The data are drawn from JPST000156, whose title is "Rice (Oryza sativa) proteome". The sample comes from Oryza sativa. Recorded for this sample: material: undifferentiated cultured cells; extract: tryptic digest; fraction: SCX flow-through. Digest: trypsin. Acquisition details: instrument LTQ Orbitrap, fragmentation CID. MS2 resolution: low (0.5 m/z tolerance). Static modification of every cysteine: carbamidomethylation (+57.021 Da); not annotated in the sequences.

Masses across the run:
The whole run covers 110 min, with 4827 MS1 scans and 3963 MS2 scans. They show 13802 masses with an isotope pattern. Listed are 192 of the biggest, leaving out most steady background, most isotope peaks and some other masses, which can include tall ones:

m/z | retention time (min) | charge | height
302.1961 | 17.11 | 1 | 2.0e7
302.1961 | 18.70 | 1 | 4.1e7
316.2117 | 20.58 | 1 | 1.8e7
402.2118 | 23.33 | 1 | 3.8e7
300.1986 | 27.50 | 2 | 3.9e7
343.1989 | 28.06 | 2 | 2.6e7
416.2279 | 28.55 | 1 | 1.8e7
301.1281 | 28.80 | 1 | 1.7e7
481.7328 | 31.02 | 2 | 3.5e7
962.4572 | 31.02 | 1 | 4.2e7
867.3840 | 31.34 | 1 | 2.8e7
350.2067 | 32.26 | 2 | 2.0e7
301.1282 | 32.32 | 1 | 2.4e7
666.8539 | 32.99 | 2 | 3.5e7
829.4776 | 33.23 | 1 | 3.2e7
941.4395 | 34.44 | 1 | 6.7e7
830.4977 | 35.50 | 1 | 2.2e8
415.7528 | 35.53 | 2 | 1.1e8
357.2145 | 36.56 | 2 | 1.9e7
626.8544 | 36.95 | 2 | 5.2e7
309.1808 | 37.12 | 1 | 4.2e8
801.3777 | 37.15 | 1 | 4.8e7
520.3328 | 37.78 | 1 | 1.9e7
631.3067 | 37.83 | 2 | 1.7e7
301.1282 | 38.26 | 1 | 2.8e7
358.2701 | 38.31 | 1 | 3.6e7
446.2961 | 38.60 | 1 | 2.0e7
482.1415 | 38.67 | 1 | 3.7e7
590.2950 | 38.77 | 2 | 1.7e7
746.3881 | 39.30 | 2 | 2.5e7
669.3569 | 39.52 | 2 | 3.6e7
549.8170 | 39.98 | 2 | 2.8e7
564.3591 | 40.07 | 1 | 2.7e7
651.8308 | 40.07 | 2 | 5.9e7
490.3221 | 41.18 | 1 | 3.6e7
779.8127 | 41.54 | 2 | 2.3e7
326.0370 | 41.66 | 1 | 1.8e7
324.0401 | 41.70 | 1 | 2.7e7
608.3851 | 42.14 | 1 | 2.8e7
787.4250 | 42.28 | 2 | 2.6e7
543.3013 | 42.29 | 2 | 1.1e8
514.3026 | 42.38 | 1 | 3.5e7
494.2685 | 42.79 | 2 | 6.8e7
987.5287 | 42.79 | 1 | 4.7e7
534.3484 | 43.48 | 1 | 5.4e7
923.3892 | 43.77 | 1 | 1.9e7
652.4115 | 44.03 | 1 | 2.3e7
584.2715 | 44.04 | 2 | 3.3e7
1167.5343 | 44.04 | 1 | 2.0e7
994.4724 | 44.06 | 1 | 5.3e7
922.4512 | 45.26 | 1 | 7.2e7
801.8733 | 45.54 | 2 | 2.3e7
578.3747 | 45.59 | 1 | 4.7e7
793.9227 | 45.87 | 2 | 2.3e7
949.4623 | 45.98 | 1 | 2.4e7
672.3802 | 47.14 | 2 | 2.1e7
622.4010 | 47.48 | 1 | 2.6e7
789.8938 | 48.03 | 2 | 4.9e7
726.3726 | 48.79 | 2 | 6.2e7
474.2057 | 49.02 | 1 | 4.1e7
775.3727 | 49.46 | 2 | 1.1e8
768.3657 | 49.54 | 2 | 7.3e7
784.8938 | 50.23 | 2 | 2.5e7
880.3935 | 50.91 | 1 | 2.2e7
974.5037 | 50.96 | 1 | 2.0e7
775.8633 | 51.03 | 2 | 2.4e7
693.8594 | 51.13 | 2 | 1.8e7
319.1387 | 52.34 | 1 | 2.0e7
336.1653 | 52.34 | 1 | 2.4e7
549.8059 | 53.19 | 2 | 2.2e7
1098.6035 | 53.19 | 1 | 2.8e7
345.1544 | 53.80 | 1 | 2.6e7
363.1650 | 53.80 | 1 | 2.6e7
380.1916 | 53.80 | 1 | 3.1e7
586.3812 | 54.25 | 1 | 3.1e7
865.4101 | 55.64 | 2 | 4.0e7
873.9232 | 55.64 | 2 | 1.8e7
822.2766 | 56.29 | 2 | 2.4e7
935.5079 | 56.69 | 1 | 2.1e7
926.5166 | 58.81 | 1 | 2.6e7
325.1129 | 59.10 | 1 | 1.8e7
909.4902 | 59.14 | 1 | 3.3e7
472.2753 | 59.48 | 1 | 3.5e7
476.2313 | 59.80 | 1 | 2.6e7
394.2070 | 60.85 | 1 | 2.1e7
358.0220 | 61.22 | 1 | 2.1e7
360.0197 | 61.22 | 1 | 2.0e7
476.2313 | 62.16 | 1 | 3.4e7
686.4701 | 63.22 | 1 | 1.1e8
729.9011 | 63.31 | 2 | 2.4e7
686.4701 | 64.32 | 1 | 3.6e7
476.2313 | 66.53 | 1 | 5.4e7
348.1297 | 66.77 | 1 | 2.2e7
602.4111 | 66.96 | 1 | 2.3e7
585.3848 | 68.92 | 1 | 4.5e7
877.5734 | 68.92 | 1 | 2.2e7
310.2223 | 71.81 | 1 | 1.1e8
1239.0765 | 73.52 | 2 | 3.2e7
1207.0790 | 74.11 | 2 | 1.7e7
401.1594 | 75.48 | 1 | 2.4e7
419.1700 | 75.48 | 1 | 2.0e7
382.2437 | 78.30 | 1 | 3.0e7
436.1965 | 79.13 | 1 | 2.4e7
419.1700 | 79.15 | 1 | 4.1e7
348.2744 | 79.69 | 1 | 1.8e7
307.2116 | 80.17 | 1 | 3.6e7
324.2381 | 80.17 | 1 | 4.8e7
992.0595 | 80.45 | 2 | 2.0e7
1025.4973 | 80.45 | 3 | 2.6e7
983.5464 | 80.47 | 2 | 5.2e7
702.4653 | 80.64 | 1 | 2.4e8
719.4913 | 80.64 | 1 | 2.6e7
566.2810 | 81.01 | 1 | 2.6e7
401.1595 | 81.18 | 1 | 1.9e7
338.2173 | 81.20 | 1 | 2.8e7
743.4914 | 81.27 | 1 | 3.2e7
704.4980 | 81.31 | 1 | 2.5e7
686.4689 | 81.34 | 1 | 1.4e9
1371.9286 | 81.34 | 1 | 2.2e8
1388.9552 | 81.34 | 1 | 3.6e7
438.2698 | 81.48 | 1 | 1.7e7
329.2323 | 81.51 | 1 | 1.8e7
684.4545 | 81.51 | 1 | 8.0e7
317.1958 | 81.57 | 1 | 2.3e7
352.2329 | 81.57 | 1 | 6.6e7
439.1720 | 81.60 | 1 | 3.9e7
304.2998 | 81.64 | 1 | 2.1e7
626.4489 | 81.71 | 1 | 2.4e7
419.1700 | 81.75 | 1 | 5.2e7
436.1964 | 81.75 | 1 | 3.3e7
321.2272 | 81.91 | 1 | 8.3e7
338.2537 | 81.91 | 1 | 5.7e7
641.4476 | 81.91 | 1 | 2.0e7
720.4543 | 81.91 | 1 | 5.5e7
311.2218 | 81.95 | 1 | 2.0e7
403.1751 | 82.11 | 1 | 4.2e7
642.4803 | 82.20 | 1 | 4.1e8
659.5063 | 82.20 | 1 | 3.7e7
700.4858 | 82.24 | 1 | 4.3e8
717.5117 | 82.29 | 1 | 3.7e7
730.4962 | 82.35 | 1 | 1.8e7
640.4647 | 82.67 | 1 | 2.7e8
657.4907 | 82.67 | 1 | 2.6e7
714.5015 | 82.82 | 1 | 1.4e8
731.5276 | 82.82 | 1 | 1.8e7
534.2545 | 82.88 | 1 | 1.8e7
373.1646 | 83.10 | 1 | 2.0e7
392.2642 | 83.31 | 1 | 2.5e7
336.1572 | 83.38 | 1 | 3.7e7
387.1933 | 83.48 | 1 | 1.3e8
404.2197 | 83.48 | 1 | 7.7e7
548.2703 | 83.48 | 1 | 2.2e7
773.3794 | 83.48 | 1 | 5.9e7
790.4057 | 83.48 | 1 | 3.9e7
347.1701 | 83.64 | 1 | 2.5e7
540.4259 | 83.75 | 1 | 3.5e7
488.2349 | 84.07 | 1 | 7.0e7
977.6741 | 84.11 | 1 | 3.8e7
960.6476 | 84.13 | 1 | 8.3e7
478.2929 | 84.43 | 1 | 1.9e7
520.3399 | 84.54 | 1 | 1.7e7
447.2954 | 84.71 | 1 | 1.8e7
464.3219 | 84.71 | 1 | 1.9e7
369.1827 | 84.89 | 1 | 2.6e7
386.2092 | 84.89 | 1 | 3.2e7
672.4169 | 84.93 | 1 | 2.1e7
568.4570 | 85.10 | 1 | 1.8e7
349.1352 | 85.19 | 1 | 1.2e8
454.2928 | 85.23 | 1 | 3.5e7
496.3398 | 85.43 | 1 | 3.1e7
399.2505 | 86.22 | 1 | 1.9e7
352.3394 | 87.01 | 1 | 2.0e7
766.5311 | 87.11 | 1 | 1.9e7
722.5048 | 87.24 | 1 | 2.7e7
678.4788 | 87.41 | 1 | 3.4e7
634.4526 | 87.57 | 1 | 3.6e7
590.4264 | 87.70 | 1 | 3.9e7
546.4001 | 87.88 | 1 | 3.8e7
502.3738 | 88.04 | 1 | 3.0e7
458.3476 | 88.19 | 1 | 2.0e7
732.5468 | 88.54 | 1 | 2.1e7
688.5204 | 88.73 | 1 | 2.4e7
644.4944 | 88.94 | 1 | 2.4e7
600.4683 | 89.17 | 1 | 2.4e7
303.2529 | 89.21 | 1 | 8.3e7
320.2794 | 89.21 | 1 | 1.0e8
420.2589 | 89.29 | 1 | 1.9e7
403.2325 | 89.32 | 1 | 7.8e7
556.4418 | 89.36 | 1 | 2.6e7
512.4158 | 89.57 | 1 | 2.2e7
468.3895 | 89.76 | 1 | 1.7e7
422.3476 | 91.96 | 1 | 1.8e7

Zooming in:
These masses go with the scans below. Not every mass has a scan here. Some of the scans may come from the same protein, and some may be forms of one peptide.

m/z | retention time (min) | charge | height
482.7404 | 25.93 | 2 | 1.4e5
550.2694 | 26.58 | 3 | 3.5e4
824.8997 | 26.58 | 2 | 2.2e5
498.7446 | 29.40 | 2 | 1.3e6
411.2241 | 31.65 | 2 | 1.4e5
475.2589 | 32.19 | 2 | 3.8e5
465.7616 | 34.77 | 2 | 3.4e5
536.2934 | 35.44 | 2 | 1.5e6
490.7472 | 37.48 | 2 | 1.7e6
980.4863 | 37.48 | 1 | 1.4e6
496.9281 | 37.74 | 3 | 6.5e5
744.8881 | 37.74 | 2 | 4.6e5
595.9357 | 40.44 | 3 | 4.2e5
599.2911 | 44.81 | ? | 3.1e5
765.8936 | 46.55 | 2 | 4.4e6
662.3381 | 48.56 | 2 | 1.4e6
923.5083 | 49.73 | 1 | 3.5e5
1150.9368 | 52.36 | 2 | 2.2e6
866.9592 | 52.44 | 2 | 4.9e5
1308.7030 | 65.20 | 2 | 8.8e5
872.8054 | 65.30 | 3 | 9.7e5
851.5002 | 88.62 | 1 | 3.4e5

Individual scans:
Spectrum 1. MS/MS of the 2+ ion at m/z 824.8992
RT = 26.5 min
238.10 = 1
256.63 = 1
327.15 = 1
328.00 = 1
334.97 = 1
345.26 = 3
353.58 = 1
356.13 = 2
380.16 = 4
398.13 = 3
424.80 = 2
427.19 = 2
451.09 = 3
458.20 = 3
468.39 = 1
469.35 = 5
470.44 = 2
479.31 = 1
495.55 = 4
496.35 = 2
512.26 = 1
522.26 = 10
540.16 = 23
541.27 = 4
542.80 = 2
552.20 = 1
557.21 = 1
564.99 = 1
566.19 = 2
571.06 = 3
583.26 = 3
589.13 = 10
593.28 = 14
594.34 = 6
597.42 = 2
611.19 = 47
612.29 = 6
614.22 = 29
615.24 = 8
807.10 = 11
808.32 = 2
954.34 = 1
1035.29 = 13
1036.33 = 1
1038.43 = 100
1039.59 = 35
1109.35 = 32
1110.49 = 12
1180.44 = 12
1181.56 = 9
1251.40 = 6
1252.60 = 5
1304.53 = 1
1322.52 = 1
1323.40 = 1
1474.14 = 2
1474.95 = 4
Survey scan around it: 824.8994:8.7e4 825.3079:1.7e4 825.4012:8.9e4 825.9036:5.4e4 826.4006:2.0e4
Call: PSAAAAAAPDPDGPDAVR
Reliability: near certain, 99%
Fragment ions:
  345.26 y3
  380.16 b5-H2O
  398.13 b5
  451.09 b6-H2O
  469.35 b6
  470.44 b6+i
  522.26 b7-H2O
  540.16 b7
  541.27 b7+i
  557.21 y5
  583.26 a8
  593.28 b8-H2O
  594.34 b8-H2O+i
  611.19 b8
  612.29 b8+i
  614.22 y6
  615.24 y6+i
  1035.29 b12
  1036.33 b12+i
  1038.43 y10
  1039.59 y10+i
  1109.35 y11
  1110.49 y11+i
  1180.44 y12
  1181.56 y12+i
  1251.40 y13

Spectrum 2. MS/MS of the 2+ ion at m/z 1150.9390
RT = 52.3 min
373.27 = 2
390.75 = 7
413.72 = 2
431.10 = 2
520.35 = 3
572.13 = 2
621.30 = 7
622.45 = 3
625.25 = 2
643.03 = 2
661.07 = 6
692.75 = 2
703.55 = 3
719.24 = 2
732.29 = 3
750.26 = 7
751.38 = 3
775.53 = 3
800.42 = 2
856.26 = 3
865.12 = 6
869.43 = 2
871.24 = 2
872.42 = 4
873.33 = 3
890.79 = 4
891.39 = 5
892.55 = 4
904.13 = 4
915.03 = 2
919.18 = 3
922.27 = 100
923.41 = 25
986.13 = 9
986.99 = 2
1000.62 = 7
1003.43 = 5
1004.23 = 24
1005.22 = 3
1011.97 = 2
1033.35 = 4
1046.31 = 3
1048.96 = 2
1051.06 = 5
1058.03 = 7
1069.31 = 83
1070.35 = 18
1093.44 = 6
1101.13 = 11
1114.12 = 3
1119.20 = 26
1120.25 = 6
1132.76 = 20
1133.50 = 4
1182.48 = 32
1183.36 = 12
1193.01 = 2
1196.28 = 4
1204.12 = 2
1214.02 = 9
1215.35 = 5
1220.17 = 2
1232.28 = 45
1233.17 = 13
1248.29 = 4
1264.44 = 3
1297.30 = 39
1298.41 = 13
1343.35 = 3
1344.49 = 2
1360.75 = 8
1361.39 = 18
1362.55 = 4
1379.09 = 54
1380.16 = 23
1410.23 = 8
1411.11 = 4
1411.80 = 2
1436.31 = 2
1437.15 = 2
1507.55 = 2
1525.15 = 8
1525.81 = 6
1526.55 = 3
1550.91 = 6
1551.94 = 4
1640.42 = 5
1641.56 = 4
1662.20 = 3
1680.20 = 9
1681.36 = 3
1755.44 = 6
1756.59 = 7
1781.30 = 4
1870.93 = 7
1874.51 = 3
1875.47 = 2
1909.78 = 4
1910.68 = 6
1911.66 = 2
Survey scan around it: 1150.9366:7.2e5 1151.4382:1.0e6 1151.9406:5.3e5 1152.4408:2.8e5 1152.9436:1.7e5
Call: DADEDDDDLDLFGDETEEDK
Reliability: near certain, 99%
Fragment ions:
  431.10 b4
  621.30 y5
  622.45 y5+i
  643.03 b6-H2O
  661.07 b6
  732.29 y6-H2O
  750.26 y6
  751.38 y6+i
  865.12 y7
  904.13 y8-H2O
  922.27 y8
  923.41 y8+i
  986.13 b9-H2O
  986.99 b9-H2O+i
  1004.23 b9
  1005.22 b9+i
  1069.31 y9
  1070.35 y9+i
  1093.44 y19^2
  1101.13 b10-H2O
  1119.20 b10
  1120.25 b10+i
  1182.48 y10
  1183.36 y10+i
  1232.28 b11
  1233.17 b11+i
  1297.30 y11
  1298.41 y11+i
  1361.39 b12-H2O
  1362.55 b12-H2O+i
  1379.09 b12
  1380.16 b12+i
  1410.23 y12
  1411.11 y12+i
  1436.31 b13
  1437.15 b13+i
  1507.55 y13-H2O
  1640.42 y14
  1641.56 y14+i
  1680.20 b15
  1681.36 b15+i
  1755.44 y15
  1756.59 y15+i
  1910.68 b17
  1911.66 b17+i

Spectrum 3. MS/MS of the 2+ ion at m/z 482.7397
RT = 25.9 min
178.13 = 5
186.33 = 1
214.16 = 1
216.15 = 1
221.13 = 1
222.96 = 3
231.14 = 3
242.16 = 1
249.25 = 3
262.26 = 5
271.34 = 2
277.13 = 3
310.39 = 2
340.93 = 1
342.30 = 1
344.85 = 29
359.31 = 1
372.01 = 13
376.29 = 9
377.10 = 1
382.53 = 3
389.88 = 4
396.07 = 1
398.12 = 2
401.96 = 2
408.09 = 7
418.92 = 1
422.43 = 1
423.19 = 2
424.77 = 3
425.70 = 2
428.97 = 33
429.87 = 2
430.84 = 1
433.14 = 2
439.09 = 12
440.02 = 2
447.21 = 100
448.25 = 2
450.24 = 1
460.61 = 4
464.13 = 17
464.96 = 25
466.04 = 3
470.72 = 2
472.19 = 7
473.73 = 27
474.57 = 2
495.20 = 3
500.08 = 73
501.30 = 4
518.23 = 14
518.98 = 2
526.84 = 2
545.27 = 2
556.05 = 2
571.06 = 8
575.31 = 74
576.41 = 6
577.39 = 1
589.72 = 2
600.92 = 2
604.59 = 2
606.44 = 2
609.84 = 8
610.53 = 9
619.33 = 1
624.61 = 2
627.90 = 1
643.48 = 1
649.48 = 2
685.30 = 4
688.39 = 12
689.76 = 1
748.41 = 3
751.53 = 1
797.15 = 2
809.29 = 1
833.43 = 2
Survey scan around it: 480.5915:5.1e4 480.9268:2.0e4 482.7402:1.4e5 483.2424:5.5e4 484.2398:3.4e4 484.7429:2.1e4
Call: EFLGAANDK
Reliability: near certain, 98%
Fragment ions:
  249.25 a2
  262.26 y2
  277.13 b2
  344.85 y7^2
  376.29 y3
  377.10 y3+i
  447.21 y4
  448.25 y4+i
  473.73 precursor-H2O^2
  518.23 y5 or b5
  575.31 y6
  576.41 y6+i
  685.30 b7-H2O
  688.39 y7

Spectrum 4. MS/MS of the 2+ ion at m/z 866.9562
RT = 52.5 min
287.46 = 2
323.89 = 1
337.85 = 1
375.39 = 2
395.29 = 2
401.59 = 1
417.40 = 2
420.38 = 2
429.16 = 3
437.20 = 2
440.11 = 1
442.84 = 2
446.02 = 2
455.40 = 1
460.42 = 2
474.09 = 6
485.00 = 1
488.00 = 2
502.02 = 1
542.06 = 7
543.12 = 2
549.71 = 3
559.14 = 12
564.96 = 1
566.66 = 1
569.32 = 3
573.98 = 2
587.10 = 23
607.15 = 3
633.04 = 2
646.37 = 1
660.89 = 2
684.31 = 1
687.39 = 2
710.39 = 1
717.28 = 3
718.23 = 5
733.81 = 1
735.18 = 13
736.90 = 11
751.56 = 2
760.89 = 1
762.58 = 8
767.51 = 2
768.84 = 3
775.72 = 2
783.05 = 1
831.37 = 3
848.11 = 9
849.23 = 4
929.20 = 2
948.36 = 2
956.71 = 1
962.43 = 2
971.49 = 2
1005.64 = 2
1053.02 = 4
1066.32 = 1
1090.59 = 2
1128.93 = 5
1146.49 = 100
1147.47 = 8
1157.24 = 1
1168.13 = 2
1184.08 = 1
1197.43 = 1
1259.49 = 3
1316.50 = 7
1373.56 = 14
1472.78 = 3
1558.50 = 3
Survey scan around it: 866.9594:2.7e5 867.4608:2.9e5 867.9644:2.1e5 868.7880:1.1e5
Call: IFVGGLPSSLTEDELR
Reliability: near certain, 99%
Fragment ions:
  446.02 a5
  474.09 b5
  559.14 a6
  569.32 b6-H2O
  573.98 y10^2
  587.10 b6
  736.90 y14^2
  762.58 y6
  962.43 y8
  1146.49 y10
  1147.47 y10+i
  1259.49 y11
  1373.56 y13
  1472.78 y14
  1558.50 b15

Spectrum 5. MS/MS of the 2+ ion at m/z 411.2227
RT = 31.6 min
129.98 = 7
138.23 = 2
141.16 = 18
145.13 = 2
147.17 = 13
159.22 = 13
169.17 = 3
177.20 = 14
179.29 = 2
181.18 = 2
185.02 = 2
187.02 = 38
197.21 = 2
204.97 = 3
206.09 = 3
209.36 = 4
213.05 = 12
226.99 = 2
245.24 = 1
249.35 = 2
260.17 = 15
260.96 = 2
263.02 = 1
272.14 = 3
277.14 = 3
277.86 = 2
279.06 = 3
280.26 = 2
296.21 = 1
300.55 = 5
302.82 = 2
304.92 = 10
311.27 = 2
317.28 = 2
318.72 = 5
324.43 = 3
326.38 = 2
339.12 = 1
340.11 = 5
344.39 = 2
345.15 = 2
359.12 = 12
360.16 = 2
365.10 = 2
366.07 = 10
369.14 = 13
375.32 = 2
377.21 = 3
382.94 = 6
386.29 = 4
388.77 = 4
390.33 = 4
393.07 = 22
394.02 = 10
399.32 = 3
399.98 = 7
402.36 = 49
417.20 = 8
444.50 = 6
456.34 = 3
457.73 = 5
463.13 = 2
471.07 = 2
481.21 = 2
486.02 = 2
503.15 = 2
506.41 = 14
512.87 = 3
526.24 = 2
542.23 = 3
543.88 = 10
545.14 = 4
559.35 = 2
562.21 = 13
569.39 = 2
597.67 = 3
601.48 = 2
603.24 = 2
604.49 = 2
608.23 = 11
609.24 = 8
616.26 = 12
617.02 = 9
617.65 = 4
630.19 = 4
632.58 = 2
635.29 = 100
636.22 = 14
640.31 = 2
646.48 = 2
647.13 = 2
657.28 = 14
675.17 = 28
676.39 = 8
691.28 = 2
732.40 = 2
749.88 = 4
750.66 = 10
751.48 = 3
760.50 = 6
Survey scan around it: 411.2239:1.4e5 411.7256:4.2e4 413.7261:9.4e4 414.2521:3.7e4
Call: ADEFVIK
Reliability: near certain, 98%
Fragment ions:
  147.17 y1
  159.22 a2
  169.17 b2-H2O
  187.02 b2
  260.17 y2
  359.12 y3
  360.16 y3+i
  402.36 precursor-H2O^2
  506.41 y4
  562.21 b5
  635.29 y5
  636.22 y5+i
  657.28 b6-H2O
  675.17 b6
  732.40 y6-H2O

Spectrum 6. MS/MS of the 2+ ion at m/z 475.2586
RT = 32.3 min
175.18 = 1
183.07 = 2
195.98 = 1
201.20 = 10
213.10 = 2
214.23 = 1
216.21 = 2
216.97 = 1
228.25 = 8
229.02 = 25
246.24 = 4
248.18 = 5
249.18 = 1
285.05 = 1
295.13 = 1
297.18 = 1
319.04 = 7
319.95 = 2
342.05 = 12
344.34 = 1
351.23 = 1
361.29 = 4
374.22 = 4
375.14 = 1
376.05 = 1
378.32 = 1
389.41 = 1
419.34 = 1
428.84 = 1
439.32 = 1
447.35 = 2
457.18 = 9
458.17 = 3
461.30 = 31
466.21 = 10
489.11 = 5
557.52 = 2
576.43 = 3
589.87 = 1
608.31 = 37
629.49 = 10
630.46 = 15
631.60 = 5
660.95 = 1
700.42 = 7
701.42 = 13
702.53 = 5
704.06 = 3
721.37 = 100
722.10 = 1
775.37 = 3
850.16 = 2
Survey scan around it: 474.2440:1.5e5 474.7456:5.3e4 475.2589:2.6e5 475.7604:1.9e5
Call: VELFSQAR
Reliability: near certain, 99%
Fragment ions:
  201.20 a2
  228.25 y2-H2O
  229.02 b2
  246.24 y2
  342.05 b3
  361.29 y6^2
  374.22 y3
  461.30 y4
  466.21 precursor-H2O^2
  489.11 b4
  576.43 b5
  608.31 y5
  721.37 y6
  775.37 b7

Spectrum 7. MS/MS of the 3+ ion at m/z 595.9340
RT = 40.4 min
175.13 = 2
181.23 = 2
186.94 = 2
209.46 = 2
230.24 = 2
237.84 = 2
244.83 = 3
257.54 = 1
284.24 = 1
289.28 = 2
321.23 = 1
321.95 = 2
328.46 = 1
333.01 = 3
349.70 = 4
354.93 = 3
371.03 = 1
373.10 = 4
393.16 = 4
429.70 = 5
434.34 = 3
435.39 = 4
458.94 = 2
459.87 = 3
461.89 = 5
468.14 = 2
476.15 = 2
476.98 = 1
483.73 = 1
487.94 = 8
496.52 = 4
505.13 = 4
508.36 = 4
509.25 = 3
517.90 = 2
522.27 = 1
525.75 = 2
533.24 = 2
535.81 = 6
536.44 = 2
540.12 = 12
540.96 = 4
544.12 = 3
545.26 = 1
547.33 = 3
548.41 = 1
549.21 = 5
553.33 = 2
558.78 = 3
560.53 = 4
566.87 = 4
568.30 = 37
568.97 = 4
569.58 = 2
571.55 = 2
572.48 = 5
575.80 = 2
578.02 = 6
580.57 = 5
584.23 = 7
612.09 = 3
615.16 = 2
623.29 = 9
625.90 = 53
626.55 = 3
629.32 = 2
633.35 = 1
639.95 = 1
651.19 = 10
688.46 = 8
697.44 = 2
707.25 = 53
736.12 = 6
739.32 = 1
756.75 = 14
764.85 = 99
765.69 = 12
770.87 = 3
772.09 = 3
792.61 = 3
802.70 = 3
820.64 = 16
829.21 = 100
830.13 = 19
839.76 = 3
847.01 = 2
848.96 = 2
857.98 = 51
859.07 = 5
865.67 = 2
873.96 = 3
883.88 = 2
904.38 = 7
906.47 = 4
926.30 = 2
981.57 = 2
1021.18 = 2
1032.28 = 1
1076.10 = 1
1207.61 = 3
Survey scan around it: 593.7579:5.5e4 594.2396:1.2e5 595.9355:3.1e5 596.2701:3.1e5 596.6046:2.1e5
Call: AGEDYDGGRELDDFVK
Reliability: near certain, 99%
Fragment ions:
  373.10 b4
  393.16 y3
  525.75 b10^2
  540.12 y9^2
  568.30 y10^2
  623.29 y5
  625.90 y11^2
  651.19 b6
  688.46 b13-H2O^2
  707.25 y12^2
  736.12 y6
  764.85 y13^2
  770.87 b14^2
  829.21 y14^2
  857.98 y15^2

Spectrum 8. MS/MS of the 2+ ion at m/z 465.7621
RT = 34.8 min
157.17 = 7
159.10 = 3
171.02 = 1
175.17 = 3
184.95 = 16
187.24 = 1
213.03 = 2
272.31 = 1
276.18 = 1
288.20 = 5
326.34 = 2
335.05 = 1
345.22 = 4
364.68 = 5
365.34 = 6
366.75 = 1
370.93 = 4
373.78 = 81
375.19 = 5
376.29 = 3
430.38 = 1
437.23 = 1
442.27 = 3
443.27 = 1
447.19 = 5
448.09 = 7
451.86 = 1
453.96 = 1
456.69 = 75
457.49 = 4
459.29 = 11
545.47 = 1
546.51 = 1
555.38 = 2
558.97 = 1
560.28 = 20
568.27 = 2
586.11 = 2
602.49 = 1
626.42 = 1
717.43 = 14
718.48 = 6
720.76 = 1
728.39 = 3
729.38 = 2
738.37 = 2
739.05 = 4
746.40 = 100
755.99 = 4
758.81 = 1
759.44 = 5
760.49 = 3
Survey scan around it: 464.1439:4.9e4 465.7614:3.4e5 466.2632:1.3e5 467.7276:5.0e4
Call: AIWTNGIR
Reliability: near certain, 99%
Fragment ions:
  159.10 imm(W)
  175.17 y1
  184.95 b2
  288.20 y2
  345.22 y3
  373.78 y6^2
  442.27 y4-NH3
  456.69 precursor-H2O^2
  459.29 y4
  560.28 y5
  746.40 y6

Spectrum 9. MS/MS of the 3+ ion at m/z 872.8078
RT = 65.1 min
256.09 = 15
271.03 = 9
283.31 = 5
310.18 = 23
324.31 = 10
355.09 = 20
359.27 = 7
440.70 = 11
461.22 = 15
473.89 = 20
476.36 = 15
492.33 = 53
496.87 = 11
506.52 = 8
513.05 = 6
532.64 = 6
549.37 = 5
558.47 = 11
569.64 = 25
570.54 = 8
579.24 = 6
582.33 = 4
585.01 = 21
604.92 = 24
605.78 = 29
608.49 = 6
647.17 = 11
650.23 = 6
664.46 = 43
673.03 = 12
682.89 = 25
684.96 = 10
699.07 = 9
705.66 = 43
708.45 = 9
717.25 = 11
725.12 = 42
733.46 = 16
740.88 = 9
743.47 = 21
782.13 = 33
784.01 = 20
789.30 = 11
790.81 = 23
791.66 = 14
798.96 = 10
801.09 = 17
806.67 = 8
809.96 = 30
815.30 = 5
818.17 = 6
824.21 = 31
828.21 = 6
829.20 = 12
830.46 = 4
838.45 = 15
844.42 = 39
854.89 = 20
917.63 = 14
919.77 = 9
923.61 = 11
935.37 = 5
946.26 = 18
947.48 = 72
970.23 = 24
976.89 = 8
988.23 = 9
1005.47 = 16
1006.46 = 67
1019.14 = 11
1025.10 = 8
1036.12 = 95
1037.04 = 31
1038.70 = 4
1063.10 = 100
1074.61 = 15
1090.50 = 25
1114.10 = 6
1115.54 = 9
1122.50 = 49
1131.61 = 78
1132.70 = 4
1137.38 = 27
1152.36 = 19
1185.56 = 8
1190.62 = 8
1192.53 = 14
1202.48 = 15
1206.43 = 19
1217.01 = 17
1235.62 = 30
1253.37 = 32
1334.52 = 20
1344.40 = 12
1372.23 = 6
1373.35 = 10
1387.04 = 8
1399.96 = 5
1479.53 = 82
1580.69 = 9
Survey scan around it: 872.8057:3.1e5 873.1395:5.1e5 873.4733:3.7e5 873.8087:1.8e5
Call: IAAVPSSVVVLTPETFDSVVLDETK
Reliability: near certain, 99%
Fragment ions:
  256.09 b3
  355.09 b4
  473.89 y4-H2O
  569.64 b12^2
  604.92 y5
  725.12 b8
  790.81 y14^2
  824.21 b9
  854.89 b17-H2O^2
  946.26 y17^2
  988.23 y9-NH3
  1005.47 y9
  1006.46 b20^2
  1063.10 b21^2
  1131.61 y21^2
  1137.38 b12
  1152.36 y10
  1217.01 y23^2
  1235.62 b24^2
  1253.37 y11
  1479.53 y13
  1580.69 y14

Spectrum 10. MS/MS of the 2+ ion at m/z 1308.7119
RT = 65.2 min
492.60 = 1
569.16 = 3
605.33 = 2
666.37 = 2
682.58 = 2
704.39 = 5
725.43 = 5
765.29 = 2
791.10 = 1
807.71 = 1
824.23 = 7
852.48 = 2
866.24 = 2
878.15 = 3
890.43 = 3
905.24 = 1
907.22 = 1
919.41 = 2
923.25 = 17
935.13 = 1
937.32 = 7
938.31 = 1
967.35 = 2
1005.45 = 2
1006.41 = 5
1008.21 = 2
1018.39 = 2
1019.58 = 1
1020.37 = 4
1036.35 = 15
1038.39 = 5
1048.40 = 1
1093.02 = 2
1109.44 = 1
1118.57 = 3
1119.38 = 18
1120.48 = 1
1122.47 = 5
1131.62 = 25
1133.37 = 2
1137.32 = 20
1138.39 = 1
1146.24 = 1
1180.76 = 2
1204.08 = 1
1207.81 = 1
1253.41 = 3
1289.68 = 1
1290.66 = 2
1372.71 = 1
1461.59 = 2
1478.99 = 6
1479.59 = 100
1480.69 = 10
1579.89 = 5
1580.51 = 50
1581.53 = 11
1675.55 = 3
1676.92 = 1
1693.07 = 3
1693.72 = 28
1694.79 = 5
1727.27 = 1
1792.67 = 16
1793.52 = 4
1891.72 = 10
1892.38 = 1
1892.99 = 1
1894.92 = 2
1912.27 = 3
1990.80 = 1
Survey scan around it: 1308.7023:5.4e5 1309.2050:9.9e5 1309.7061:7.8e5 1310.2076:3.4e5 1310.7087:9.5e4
Same neutral mass as scan 9, at another charge and at about the same time. Recurring here: scan 9's b8, b9, b12, y9, y11, y13, y14 and y21^2.
Call: IAAVPSSVVVLTPETFDSVVLDETK
Reliability: very likely, 90%
Fragment ions:
  704.39 y6
  725.43 b8
  824.23 b9
  890.43 y8
  923.25 b10
  937.32 y17-H2O^2
  1005.45 y9
  1036.35 b11
  1119.38 b12-H2O
  1120.48 b12-H2O+i
  1122.47 y21-H2O^2
  1131.62 y21^2
  1137.32 b12
  1138.39 b12+i
  1253.41 y11
  1479.59 y13
  1480.69 y13+i
  1580.51 y14
  1581.53 y14+i
  1675.55 y15-H2O
  1693.72 y15
  1694.79 y15+i
  1792.67 y16
  1793.52 y16+i
  1891.72 y17
  1894.92 b19-H2O

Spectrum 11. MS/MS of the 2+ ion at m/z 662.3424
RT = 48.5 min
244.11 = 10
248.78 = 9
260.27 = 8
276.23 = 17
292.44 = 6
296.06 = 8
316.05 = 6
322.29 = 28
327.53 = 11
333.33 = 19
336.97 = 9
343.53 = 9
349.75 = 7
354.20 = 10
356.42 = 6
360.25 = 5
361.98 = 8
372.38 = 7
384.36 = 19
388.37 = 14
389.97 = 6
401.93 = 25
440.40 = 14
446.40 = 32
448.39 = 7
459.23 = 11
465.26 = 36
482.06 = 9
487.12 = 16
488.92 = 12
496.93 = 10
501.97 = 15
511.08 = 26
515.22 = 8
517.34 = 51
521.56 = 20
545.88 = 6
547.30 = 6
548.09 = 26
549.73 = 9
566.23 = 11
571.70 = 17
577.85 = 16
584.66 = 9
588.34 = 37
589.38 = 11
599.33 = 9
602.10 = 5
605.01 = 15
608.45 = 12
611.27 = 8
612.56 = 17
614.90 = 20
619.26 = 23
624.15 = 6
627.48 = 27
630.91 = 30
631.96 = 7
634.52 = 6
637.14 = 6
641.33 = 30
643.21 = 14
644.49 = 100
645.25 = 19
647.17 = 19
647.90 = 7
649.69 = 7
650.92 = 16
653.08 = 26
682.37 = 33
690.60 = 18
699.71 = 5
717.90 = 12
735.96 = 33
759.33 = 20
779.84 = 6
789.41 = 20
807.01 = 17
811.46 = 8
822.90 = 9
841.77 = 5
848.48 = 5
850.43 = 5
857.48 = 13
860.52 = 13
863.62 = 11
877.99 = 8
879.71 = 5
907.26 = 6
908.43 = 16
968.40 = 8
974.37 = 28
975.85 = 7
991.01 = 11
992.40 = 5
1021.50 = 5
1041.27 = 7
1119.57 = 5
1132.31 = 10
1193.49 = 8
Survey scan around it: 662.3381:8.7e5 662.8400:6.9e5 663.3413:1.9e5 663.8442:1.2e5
Call: WYDTVAAALASR
Reliability: very likely, 90%
Fragment ions:
  322.29 a2
  333.33 y3
  446.40 y4
  465.26 b3
  517.34 y5
  566.23 b4
  588.34 y6
  589.38 y6+i
  647.17 b5-H2O
  789.41 b7-H2O
  850.43 a8
  974.37 y10
  1119.57 y11-H2O

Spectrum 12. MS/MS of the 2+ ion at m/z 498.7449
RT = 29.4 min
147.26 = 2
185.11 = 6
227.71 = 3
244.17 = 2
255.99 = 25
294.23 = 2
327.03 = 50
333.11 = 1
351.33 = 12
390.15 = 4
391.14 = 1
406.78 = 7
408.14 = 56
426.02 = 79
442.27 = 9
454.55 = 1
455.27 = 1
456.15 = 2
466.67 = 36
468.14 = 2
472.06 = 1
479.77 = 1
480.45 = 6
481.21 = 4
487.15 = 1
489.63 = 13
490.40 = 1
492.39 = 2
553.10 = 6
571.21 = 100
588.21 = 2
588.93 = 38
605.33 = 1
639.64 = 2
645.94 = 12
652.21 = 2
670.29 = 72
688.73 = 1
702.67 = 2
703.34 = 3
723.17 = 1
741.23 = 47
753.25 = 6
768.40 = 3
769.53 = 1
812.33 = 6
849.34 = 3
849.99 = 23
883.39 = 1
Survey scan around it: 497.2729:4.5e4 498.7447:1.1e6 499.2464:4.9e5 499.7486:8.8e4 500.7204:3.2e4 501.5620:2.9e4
Call: (ac)-AAAAVYGGM(ox)K
Reliability: near certain, 99%
Fragment ions:
  147.26 y1
  185.11 b2
  255.99 b3
  327.03 b4
  351.33 y3
  390.15 y4-H2O
  406.78 y8^2
  408.14 y4
  426.02 b5
  442.27 y9^2
  489.63 precursor-H2O^2
  553.10 y5-H2O
  571.21 y5
  645.94 b7
  670.29 y6
  703.34 b8
  741.23 y7
  812.33 y8
  849.99 b9

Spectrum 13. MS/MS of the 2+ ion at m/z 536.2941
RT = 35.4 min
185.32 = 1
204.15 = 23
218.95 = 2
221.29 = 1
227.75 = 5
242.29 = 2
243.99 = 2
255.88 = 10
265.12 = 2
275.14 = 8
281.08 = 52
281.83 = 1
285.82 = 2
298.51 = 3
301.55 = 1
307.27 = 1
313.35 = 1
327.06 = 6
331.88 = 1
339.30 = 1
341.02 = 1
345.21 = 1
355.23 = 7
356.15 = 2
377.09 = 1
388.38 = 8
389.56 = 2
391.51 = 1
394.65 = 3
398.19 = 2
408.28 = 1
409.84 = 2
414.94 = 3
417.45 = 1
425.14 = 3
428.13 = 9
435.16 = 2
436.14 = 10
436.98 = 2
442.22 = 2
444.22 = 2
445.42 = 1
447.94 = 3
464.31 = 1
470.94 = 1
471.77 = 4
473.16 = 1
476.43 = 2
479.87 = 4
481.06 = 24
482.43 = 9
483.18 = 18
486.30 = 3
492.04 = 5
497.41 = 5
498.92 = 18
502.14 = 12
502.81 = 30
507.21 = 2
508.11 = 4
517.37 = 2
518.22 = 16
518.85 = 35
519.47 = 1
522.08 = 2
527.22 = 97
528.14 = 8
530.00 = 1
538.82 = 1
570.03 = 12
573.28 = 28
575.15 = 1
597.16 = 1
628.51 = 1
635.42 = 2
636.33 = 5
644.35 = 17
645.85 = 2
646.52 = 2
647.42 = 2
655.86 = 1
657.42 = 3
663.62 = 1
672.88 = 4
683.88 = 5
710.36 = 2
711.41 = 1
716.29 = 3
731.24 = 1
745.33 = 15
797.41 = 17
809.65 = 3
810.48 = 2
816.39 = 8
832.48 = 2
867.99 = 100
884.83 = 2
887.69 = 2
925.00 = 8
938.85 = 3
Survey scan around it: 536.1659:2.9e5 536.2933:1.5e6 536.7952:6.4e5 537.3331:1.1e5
Call: (ac)-AAAATAANLAGK
Reliability: near certain, 99%
Fragment ions:
  204.15 y2
  255.88 b3
  275.14 y3
  327.06 b4
  388.38 y4
  389.56 y4+i
  428.13 b5
  444.22 y10^2
  479.87 y11^2
  481.06 b6-H2O
  502.14 y5
  527.22 precursor-H2O^2
  570.03 b7
  573.28 y6
  644.35 y7
  745.33 y8
  797.41 b9
  816.39 y9

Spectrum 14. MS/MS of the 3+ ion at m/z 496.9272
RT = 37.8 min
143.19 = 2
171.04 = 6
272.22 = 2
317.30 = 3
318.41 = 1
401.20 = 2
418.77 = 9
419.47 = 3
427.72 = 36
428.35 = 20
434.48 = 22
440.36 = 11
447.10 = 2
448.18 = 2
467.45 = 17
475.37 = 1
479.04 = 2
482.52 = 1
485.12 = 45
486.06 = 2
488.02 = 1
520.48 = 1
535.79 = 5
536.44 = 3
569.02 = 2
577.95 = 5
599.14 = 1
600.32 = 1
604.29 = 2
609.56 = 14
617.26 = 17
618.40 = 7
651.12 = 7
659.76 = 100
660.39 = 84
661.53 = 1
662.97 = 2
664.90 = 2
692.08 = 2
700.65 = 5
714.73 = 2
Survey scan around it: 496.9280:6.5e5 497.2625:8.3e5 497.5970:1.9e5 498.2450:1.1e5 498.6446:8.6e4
Call: AVTFTDLHTADGLK
Reliability: near certain, 99%
Fragment ions:
  143.19 a2
  171.04 b2
  317.30 y3
  418.77 y8-H2O^2
  427.72 y8^2
  434.48 b8-H2O^2 or y12-H2O^3
  440.36 y12^3
  467.45 y13-H2O^3
  485.12 y9^2 or b9-H2O^2
  535.79 y10^2
  577.95 b11-H2O^2
  609.56 y11^2
  617.26 b6-H2O
  618.40 b6-H2O+i
  659.76 y12^2
  700.65 y13-H2O^2

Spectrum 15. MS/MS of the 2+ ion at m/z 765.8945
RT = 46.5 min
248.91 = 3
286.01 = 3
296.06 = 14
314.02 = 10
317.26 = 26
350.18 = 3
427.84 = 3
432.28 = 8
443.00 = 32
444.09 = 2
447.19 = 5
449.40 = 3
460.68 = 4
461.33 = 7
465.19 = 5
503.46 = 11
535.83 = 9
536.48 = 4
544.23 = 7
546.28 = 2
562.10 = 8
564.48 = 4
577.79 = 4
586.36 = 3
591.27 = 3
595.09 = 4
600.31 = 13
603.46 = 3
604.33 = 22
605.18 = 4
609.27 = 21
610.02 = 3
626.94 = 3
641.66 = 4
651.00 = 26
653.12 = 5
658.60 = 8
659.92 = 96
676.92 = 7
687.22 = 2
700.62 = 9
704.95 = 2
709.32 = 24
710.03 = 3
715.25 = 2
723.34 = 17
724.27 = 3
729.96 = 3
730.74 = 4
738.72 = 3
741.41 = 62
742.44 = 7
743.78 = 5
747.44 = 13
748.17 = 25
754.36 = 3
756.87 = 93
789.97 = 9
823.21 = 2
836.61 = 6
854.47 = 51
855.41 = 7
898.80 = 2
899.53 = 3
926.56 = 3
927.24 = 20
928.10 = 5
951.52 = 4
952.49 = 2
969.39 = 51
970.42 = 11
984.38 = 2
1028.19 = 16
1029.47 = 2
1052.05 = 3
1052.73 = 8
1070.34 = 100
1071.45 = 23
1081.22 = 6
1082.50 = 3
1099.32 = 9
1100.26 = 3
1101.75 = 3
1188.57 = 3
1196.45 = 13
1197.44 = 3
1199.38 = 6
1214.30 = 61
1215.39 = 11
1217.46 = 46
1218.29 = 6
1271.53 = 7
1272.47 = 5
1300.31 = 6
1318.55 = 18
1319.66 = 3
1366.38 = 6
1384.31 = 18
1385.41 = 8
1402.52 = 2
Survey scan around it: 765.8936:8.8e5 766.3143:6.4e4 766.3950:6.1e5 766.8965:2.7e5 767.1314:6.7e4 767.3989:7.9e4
Relative to scan 14, the neutral mass is about 42.01 Da heavier. The peaks in common include that scan's y3, y10^2, y11^2 and y12^2.
Call: (ac)-AVTFTDLHTADGLK
Reliability: near certain, 99%
Fragment ions:
  286.01 a3
  296.06 b3-H2O
  314.02 b3
  317.26 y3
  432.28 y4
  443.00 b4-H2O
  444.09 b4-H2O+i
  535.83 y10^2
  544.23 b5-H2O
  562.10 b5
  600.31 y11-H2O^2
  604.33 y6
  605.18 y6+i
  609.27 y11^2
  659.92 y12^2
  709.32 y13^2
  723.34 y7-H2O
  741.41 y7
  742.44 y7+i
  756.87 precursor-H2O^2
  854.47 y8
  855.41 y8+i
  927.24 b8
  928.10 b8+i
  969.39 y9
  970.42 y9+i
  1028.19 b9
  1070.34 y10
  1071.45 y10+i
  1099.32 b10
  1100.26 b10+i
  1196.45 b11-H2O
  1197.44 b11-H2O+i
  1214.30 b11
  1215.39 b11+i
  1217.46 y11
  1218.29 y11+i
  1271.53 b12
  1272.47 b12+i
  1318.55 y12
  1319.66 y12+i
  1384.31 b13
  1385.41 b13+i

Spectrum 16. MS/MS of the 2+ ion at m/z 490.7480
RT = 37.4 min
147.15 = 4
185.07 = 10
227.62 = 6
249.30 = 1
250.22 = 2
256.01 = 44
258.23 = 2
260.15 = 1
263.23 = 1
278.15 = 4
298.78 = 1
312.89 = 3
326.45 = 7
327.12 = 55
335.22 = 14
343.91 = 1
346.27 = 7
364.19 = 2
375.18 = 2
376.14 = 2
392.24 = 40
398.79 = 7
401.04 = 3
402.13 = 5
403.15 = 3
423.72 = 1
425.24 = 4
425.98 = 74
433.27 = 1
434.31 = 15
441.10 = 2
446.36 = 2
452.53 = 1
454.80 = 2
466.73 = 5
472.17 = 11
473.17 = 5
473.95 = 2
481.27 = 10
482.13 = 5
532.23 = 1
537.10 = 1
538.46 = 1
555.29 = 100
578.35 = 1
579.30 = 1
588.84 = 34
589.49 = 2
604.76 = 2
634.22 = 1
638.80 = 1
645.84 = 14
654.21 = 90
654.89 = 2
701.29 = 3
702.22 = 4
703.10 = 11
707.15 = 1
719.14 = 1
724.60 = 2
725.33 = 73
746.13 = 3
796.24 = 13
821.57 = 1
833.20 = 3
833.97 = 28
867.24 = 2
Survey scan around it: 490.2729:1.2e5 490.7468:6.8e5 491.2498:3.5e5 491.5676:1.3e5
Relative to scan 12, this peptide measures about 15.99 Da lighter. Shared peaks include that scan's b2, b3, b4, b5, b8 and y1. Moved by the same mass: scan 12's y3 to 335.22, y4 to 392.24, y5 to 555.29, y6 to 654.21, y7 to 725.33.
Call: (ac)-AAAAVYGGMK
Reliability: near certain, 99%
Fragment ions:
  147.15 y1
  185.07 b2
  256.01 b3
  327.12 b4
  335.22 y3
  392.24 y4
  398.79 y8^2
  425.98 b5
  434.31 y9^2
  555.29 y5
  654.21 y6
  703.10 b8
  725.33 y7
  796.24 y8

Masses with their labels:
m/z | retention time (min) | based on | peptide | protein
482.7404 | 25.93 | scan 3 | EFLGAANDK | PDIL2-1 (or a close relative)
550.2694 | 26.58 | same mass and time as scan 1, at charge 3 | PSAAAAAAPDPDGPDAVR | Protein transport protein SEC23 (A0A9K3Y8F5)
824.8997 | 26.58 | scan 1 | PSAAAAAAPDPDGPDAVR | Protein transport protein SEC23 (A0A9K3Y8F5)
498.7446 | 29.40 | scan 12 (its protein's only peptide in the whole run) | (ac)-AAAAVYGGM(ox)K | Os03g0249400 protein (A0A8J8YEJ9) (rests on one peptide)
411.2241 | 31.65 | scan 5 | ADEFVIK | PDIL2-1
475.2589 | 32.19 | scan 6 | VELFSQAR | acetyl-CoA C-acyltransferase (A3C5F4)
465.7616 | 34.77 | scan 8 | AIWTNGIR | 60S ribosomal protein L31 (Q6ZGV5)
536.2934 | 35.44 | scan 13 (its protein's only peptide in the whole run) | (ac)-AAAATAANLAGK | Mitochondrial Rho GTPase (Q0DMF9) (rests on one peptide)
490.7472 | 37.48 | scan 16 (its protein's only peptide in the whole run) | (ac)-AAAAVYGGMK | Os03g0249400 protein (A0A8J8YEJ9) (rests on one peptide)
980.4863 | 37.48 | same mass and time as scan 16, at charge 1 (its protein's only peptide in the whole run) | (ac)-AAAAVYGGMK | Os03g0249400 protein (A0A8J8YEJ9) (rests on one peptide)
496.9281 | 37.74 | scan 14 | AVTFTDLHTADGLK | Os07g0662500
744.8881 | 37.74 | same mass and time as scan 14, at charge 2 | AVTFTDLHTADGLK | Os07g0662500
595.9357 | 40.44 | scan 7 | AGEDYDGGRELDDFVK | PDIL2-1 (or a close relative)
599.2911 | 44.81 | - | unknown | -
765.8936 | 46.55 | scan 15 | (ac)-AVTFTDLHTADGLK | Os07g0662500
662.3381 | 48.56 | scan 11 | WYDTVAAALASR | Os07g0662500
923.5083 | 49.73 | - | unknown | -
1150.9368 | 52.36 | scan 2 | DADEDDDDLDLFGDETEEDK | Os07g0662500
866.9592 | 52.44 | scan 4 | IFVGGLPSSLTEDELR | RRM domain-containing protein (B9F4C0)
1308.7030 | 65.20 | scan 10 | IAAVPSSVVVLTPETFDSVVLDETK | PDIL2-1
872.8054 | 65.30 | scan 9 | IAAVPSSVVVLTPETFDSVVLDETK | PDIL2-1
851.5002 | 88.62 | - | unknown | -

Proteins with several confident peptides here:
- Scans 2, 11, 14 and 15: 3 peptides of Elongation factor 1-beta (Os07g0662500, P29545). These scans cover residues 2-15, 57-68 and 96-115 of its 224 residues.
- Scans 3, 5, 7, 9 and 10: 4 peptides of Protein disulfide isomerase-like 2-1 (PDIL2-1, Q75M08). These scans cover residues 143-167, 235-250, 282-290 and 351-357 of its 366 residues. 2 of the peptides could also come from a close relative.